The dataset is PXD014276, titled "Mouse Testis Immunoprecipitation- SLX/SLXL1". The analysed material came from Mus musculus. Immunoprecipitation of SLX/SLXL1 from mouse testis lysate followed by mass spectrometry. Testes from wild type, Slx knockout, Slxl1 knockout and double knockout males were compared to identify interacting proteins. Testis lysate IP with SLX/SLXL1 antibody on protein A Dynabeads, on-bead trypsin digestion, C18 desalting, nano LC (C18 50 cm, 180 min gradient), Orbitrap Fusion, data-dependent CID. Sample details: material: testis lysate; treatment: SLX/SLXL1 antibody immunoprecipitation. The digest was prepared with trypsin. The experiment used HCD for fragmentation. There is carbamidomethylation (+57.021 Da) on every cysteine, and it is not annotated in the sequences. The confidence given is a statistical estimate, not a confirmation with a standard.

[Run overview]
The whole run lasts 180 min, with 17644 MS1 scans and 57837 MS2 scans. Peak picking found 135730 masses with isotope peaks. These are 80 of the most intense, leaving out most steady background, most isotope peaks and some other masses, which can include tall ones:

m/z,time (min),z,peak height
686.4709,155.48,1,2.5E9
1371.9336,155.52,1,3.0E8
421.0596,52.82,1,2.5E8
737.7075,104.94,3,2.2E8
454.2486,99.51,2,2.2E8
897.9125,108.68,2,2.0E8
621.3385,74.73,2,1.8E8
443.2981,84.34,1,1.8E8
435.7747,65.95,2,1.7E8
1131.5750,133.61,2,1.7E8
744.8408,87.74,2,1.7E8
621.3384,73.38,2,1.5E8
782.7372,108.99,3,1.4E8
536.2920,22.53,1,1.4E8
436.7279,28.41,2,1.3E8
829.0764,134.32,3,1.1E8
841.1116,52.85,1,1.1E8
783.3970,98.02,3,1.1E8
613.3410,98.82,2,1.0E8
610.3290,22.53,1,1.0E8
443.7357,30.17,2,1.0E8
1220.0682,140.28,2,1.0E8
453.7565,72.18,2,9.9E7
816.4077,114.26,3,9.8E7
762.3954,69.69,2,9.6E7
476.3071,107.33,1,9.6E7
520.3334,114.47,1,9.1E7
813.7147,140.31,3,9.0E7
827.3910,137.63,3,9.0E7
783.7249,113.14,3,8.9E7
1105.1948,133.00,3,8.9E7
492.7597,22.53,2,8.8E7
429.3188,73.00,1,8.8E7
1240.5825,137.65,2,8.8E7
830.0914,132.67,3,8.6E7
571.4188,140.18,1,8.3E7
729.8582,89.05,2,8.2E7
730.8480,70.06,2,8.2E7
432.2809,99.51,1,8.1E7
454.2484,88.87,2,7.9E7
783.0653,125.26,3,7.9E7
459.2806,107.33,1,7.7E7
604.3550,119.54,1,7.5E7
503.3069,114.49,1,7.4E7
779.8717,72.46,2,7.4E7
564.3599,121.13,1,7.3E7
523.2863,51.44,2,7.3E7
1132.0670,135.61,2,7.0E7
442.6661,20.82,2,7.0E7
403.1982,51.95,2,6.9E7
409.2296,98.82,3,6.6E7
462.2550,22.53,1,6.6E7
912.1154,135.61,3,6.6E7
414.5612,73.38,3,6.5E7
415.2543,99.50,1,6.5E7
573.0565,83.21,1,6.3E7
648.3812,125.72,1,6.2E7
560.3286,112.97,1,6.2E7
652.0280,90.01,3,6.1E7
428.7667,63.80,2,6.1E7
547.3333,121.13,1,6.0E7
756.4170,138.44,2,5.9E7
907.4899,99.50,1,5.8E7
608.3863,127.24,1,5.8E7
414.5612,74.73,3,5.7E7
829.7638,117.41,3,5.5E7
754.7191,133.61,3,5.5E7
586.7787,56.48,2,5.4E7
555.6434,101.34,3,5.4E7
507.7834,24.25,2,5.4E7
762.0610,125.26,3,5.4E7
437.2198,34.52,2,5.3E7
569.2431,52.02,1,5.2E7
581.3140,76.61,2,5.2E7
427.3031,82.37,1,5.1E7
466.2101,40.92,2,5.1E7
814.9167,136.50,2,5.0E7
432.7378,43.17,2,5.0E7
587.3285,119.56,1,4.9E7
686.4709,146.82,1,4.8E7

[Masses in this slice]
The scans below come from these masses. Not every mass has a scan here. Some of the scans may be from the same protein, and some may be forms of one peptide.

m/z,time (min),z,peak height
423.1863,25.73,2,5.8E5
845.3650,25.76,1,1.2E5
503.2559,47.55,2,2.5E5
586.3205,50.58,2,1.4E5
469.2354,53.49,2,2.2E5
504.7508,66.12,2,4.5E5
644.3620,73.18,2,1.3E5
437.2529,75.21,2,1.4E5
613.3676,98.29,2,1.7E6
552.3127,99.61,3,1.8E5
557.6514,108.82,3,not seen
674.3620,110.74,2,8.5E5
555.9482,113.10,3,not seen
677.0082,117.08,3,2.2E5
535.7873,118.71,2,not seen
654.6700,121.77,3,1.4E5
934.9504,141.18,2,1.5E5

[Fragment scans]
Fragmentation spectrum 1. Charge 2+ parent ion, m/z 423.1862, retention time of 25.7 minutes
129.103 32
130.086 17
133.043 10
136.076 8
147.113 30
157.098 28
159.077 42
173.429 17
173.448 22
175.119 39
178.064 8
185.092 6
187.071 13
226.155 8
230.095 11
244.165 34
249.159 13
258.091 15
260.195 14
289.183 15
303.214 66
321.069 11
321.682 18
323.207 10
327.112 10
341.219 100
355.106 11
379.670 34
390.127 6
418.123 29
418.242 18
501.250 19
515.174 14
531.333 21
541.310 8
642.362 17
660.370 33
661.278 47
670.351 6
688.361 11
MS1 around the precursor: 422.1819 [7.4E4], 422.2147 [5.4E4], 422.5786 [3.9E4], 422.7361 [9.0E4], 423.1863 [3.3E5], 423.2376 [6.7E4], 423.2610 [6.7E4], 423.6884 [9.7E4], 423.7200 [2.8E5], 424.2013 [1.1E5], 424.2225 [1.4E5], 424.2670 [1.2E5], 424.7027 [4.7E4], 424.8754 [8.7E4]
Suggested sequence: SPCCPPK
Posterior probability: 99%
Protein: Sperm mitochondrial-associated cysteine-rich protein (Smcp, P15265)
Peak labels: 129.103 (y1-H2O), 130.086 (y1-NH3), 133.043 (immonium C(cam)), 147.113 (y1), 157.098 (a2), 185.092 (b2), 226.155 (y2-H2O), 244.165 (y2), 323.207 (y3-H2O), 327.112 (b3-H2O), 341.219 (y3), 379.670 (y6++), 418.123 (int(PCC)), 501.250 (y4), 515.174 (int(PCCP)), 661.278 (y5)

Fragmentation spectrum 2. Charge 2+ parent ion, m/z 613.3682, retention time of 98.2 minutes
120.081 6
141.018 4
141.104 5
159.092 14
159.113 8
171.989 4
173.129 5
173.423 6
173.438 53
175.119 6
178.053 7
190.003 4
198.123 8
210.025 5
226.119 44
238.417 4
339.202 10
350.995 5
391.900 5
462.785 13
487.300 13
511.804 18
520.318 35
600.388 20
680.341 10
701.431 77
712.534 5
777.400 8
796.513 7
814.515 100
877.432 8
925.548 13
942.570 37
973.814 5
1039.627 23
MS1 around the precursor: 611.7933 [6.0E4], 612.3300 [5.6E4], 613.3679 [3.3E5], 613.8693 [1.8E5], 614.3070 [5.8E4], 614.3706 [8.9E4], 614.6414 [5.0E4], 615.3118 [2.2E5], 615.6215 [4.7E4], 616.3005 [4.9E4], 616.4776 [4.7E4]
Suggested sequence: VSPQLTLQALR
Posterior probability: 99%
Protein: Spermatogenesis-associated protein 1 (Spata1, Q9D5R4)
Peak labels: 159.113 (a2), 175.119 (y1), 198.123 (int(PQ-CO)), 226.119 (int(PQ)), 339.202 (int(PQL)), 462.785 (y8-H2O++), 487.300 (y4), 511.804 (y9-NH3++), 520.318 (y9++), 600.388 (y5), 701.431 (y6), 796.513 (y7-H2O), 814.515 (y7), 925.548 (y8-NH3), 942.570 (y8), 1039.627 (y9)

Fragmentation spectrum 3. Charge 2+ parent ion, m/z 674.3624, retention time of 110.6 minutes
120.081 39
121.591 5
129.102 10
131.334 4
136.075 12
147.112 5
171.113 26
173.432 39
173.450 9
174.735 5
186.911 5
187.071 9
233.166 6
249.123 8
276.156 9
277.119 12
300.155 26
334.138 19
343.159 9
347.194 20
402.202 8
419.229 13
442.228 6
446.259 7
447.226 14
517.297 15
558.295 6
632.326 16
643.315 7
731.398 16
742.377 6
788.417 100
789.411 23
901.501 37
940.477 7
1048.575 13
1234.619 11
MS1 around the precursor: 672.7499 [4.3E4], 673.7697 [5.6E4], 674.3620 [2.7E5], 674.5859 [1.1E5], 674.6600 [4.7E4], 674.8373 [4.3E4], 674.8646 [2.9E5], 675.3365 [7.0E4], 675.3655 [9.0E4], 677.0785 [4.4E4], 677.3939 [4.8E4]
Suggested sequence: LGEFLGVDAVAEK
Posterior probability: 99%
Protein: Spermatogenesis-associated protein 1 (Spata1, Q9D5R4)
Peak labels: 120.081 (immonium F), 129.102 (y1-H2O), 147.112 (y1), 171.113 (b2), 187.071 (int(GE)), 249.123 (int(EF-CO)), 276.156 (y2), 277.119 (int(EF)), 300.155 (b3), 334.138 (int(GEF)), 347.194 (y3), 419.229 (a4), 446.259 (y4), 447.226 (b4), 517.297 (y5), 632.326 (y6), 731.398 (y7), 788.417 (y8), 901.501 (y9), 1048.575 (y10), 1234.619 (y12)

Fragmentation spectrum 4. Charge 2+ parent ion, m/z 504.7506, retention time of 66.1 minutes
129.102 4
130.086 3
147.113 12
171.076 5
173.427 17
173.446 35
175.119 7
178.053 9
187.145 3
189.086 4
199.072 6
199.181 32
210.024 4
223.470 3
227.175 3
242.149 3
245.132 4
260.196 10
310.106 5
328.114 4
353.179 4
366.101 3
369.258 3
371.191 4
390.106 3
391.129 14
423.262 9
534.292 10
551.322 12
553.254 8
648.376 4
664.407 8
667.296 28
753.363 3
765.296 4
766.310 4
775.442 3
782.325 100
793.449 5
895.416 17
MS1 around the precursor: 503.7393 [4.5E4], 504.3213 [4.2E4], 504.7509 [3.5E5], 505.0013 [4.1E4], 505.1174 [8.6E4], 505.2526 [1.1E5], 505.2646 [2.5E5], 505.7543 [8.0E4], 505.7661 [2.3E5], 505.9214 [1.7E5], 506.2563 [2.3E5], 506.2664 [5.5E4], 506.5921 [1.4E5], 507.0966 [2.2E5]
Suggested sequence: LIDNCAFR
Posterior probability: 99%
Protein: Phosphorylase b kinase gamma catalytic chain, liver/testis isoform (Phkg2, Q9DB30)
Peak labels: 175.119 (y1), 199.181 (a2), 227.175 (b2), 390.106 (int(DNC)), 553.254 (y4), 667.296 (y5), 765.296 (y6-NH3), 782.325 (y6), 895.416 (y7)

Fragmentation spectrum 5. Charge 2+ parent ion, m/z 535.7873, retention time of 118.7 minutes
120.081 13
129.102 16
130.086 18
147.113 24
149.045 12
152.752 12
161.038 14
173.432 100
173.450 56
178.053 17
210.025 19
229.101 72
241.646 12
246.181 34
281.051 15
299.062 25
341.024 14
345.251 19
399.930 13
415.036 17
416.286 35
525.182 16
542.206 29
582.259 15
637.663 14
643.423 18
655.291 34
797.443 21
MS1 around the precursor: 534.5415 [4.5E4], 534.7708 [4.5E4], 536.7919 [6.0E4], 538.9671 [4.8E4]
Suggested sequence: CIGN(-nh3)NLAVVK
Posterior probability: 55%
Competing matches: CIGNN(-nh3)LAVVK (20%)
Protein: Spermatogenesis-associated protein 1 (Spata1, Q9D5R4), if the peptide is right
Peak labels (first sequence): 129.102 (y1-H2O), 130.086 (y1-NH3), 147.113 (y1), 246.181 (y2), 345.251 (y3), 416.286 (y4), 525.182 (b5-NH3), 542.206 (b5), 643.423 (y6), 655.291 (b6), 797.443 (y8)

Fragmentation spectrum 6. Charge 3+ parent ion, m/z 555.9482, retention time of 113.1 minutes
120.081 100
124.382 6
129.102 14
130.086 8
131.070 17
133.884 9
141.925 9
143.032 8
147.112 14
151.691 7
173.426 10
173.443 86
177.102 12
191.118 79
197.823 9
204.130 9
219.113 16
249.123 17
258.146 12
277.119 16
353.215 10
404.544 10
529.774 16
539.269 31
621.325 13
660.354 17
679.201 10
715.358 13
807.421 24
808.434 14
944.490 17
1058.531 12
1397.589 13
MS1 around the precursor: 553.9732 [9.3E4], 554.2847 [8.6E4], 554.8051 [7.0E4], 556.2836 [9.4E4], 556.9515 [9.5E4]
Suggested sequence: AFEFLNHSVTMLEK
Posterior probability: 90%
Protein: Coiled-coil domain-containing protein 159 (Ccdc159, Q8C963)
Peak labels: 120.081 (immonium F), 129.102 (y1-H2O), 130.086 (y1-NH3), 147.112 (y1), 191.118 (a2), 219.113 (b2), 249.123 (int(FE-CO)), 258.146 (y2-H2O), 277.119 (int(FE)), 529.774 (y9++), 621.325 (y5), 715.358 (y12-H2O++), 807.421 (y7), 944.490 (y8), 1058.531 (y9)

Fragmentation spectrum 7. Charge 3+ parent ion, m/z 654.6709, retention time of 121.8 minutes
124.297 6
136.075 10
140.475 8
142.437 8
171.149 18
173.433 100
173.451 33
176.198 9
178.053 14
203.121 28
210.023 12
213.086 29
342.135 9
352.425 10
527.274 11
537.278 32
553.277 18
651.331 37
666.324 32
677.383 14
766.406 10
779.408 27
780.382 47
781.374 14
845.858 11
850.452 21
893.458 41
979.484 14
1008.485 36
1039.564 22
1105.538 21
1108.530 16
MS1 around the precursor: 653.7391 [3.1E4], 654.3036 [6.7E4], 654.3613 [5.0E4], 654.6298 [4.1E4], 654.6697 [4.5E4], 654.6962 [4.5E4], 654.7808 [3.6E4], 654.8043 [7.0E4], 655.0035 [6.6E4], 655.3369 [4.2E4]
Suggested sequence: VVATNLNAAEEALEAYQR
Posterior probability: 90%
Protein: Cilia- and flagella-associated protein 44 (Cfap44, E9Q5M6)
Peak labels: 136.075 (immonium Y), 171.149 (a2), 537.278 (y4), 666.324 (y5), 766.406 (b8-NH3), 779.408 (y6), 850.452 (y7), 979.484 (y8), 1108.530 (y9)

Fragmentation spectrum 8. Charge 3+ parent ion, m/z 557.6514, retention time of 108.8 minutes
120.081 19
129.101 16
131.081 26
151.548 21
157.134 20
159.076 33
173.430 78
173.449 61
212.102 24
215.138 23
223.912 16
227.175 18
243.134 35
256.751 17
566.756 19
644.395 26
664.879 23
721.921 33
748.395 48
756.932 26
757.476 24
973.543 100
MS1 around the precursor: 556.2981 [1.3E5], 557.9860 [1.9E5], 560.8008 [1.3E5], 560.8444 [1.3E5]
Suggested sequence: ASALLELPKPVEFEK
Posterior probability: 90%
Protein: Cilia- and flagella-associated protein 44 (Cfap44, E9Q5M6)
Peak labels: 120.081 (immonium F), 129.101 (y1-H2O), 131.081 (a2), 159.076 (b2), 212.102 (b3-H2O), 215.138 (int(LE-CO)), 227.175 (int(LL)), 243.134 (int(LE)), 664.879 (y11++), 748.395 (y6), 756.932 (y13++), 973.543 (y8)

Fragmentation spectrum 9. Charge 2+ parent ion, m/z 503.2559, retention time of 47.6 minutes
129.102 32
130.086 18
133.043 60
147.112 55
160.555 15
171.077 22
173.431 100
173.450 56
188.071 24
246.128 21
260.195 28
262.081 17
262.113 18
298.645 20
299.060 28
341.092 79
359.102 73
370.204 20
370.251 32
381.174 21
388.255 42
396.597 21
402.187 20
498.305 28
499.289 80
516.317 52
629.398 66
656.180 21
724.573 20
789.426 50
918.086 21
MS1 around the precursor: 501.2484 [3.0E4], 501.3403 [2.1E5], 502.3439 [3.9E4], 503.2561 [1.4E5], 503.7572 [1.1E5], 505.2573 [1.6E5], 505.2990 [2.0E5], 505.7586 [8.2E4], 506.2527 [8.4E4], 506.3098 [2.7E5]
Suggested sequence: ESCLQQIK
Posterior probability: 99%
Protein: Coiled-coil domain-containing protein 159 (Ccdc159, Q8C963)
Peak labels: 129.102 (y1-H2O), 130.086 (y1-NH3), 133.043 (immonium C(cam)), 147.112 (y1), 260.195 (y2), 359.102 (b3-H2O), 370.204 (int(LQQ)), 388.255 (y3), 498.305 (y4-H2O), 499.289 (y4-NH3), 516.317 (y4), 629.398 (y5), 789.426 (y6)

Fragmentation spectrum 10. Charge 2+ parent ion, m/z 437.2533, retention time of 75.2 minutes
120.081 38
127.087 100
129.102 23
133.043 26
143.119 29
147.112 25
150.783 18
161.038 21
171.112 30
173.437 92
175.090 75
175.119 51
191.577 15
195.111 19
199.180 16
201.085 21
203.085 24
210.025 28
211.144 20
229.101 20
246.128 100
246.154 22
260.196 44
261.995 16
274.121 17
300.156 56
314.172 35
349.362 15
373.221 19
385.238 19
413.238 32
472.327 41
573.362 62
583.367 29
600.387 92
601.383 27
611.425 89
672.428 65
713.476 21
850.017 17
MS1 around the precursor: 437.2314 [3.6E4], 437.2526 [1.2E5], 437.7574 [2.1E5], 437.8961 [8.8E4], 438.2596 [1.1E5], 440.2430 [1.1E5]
Suggested sequence: CLQLLAR
Posterior probability: 85%
Protein: Coiled-coil domain-containing protein 159 (Ccdc159, Q8C963)
Peak labels: 133.043 (a1), 175.119 (y1), 246.128 (a2), 246.154 (y2), 274.121 (b2), 472.327 (y4), 583.367 (y5-NH3), 600.387 (y5), 713.476 (y6)

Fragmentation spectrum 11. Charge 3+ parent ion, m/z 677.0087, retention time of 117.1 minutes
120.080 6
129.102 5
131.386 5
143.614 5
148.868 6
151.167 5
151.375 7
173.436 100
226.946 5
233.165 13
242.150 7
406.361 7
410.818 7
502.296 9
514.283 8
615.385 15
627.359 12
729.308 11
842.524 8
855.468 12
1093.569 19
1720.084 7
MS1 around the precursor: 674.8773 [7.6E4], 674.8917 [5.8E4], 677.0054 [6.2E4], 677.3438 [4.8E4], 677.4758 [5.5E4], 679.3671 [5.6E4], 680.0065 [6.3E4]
Suggested sequence: LQDQEDEISENLLNIQK
Posterior probability: 90%
Protein: Coiled-coil domain-containing protein 159 (Ccdc159, Q8C963)
Peak labels: 129.102 (y1-H2O), 242.150 (b2), 502.296 (y4), 615.385 (y5), 729.308 (b6), 842.524 (y7)

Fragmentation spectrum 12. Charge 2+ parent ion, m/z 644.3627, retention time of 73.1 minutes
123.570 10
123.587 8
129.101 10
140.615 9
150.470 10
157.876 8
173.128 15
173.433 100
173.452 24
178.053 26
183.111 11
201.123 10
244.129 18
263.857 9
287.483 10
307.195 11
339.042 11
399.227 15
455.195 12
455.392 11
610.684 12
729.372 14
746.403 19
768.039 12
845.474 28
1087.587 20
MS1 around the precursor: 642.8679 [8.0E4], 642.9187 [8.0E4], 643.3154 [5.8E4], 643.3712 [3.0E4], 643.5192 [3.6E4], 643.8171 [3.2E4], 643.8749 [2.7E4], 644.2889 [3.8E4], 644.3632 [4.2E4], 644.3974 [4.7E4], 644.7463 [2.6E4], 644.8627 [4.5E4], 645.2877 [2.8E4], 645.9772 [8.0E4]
Suggested sequence: VTELVQTQLEK
Posterior probability: 90%
Protein: Cilia- and flagella-associated protein 44 (Cfap44, E9Q5M6)
Peak labels: 129.101 (y1-H2O), 173.128 (a2), 183.111 (b2-H2O), 201.123 (b2), 729.372 (y6-NH3), 746.403 (y6), 845.474 (y7), 1087.587 (y9)

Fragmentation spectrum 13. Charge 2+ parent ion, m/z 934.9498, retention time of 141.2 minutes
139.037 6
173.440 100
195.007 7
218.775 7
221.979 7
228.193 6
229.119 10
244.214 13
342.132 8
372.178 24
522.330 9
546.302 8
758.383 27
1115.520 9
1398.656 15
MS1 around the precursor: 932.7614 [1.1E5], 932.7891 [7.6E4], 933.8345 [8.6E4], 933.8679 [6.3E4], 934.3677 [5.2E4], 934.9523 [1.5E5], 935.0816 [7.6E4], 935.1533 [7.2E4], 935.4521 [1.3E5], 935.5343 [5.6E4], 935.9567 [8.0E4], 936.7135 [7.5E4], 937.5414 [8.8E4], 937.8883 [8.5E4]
Suggested sequence: (ac)-TLDVGPEDELPDWAAAK
Posterior probability: 90%
Protein: Phosphorylase b kinase gamma catalytic chain, liver/testis isoform (Phkg2, Q9DB30)
Peak labels: 342.132 (int(PED)), 372.178 (b3), 546.302 (y5), 758.383 (y7), 1115.520 (y10), 1398.656 (y13)

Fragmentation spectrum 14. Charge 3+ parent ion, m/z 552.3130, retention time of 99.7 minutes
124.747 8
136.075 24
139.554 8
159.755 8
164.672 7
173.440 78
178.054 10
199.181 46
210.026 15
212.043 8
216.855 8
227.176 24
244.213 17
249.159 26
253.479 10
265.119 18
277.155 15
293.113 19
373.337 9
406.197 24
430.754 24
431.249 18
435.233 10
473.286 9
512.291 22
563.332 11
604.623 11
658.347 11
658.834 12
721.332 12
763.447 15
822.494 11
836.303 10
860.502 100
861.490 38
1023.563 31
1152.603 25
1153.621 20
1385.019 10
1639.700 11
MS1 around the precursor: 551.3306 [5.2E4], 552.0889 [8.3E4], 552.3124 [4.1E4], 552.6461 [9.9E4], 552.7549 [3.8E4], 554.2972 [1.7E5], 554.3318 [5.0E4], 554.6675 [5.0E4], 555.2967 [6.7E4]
Suggested sequence: IIIYEYPSLKPYR
Posterior probability: 99%
Protein: Cilia- and flagella-associated protein 44 (Cfap44, E9Q5M6)
Peak labels: 136.075 (immonium Y), 199.181 (a2), 227.176 (b2), 249.159 (int(IY-CO)), 265.119 (int(YE-CO)), 277.155 (int(IY)), 293.113 (int(YE)), 406.197 (int(IYE)), 430.754 (y7++), 435.233 (y3), 512.291 (y8++), 563.332 (y4), 658.347 (y10++), 763.447 (y6), 860.502 (y7), 1023.563 (y8), 1152.603 (y9)

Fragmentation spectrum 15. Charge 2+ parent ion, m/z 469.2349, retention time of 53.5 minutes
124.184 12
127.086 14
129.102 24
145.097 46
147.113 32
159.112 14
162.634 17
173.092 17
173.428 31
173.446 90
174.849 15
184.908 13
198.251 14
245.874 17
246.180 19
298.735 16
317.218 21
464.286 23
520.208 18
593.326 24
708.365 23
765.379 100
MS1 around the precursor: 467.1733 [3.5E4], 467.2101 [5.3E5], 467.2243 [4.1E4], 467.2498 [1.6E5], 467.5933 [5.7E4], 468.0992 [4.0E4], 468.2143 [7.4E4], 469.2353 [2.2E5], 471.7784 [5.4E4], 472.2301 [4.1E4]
Suggested sequence: ATGDEFAVK
Posterior probability: 99%
Protein: Phosphorylase b kinase gamma catalytic chain, liver/testis isoform (Phkg2, Q9DB30)
Peak labels: 129.102 (y1-H2O), 145.097 (a2), 147.113 (y1), 173.092 (b2), 246.180 (y2), 317.218 (y3), 464.286 (y4), 593.326 (y5), 708.365 (y6), 765.379 (y7)

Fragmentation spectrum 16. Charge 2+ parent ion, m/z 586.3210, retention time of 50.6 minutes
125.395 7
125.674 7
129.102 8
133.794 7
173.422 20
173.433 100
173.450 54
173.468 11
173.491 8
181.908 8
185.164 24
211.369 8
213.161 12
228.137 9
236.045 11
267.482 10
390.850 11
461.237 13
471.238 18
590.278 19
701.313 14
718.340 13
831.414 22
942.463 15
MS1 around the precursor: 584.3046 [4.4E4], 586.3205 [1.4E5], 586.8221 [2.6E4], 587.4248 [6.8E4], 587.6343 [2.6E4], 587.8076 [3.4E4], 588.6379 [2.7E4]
Suggested sequence: IVQLQEENAK
Posterior probability: 99%
Protein: Cilia- and flagella-associated protein 44 (Cfap44, E9Q5M6)
Peak labels: 129.102 (y1-H2O), 185.164 (a2), 213.161 (b2), 461.237 (y4), 471.238 (y8-H2O++), 590.278 (y5), 701.313 (y6-NH3), 718.340 (y6), 831.414 (y7), 942.463 (y8-NH3)

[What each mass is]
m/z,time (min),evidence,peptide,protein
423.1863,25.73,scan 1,SPCCPPK,Smcp
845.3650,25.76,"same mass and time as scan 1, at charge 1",SPCCPPK,Smcp
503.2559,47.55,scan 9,ESCLQQIK,Ccdc159
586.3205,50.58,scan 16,IVQLQEENAK,Cfap44
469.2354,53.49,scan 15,ATGDEFAVK,Phkg2
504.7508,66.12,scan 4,LIDNCAFR,Phkg2
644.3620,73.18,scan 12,VTELVQTQLEK,Cfap44
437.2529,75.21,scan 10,CLQLLAR,Ccdc159
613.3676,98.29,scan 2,VSPQLTLQALR,Spata1
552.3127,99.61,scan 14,IIIYEYPSLKPYR,Cfap44
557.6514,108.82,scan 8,ASALLELPKPVEFEK,Cfap44
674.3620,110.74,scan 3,LGEFLGVDAVAEK,Spata1
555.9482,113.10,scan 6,AFEFLNHSVTMLEK,Ccdc159
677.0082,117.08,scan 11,LQDQEDEISENLLNIQK,Ccdc159
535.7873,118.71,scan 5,CIGN(-nh3)NLAVVK (uncertain),"Spata1, if the peptide is right"
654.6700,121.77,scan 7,VVATNLNAAEEALEAYQR,Cfap44
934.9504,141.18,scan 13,(ac)-TLDVGPEDELPDWAAAK,Phkg2

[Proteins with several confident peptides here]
- Scans 2 and 3: 2 peptides of Spermatogenesis-associated protein 1 (Spata1, Q9D5R4). These scans cover residues 49-59 and 62-74 of its 444 residues. Scan 5 may belong here too.
- Scans 4, 13 and 15: 3 peptides of Phosphorylase b kinase gamma catalytic chain, liver/testis isoform (Phkg2, Q9DB30). These scans cover residues 2-18, 45-53 and 349-356 of its 406 residues.
- Scans 6, 9, 10 and 11: 4 peptides of Coiled-coil domain-containing protein 159 (Ccdc159, Q8C963). These scans cover residues 174-195, 252-258 and 285-301 of its 411 residues.
- Scans 7, 8, 12, 14 and 16: 5 peptides of Cilia- and flagella-associated protein 44 (Cfap44, E9Q5M6). These scans cover residues 197-209, 1319-1333, 1578-1595, 1645-1654 and 1798-1808 of its 1843 residues.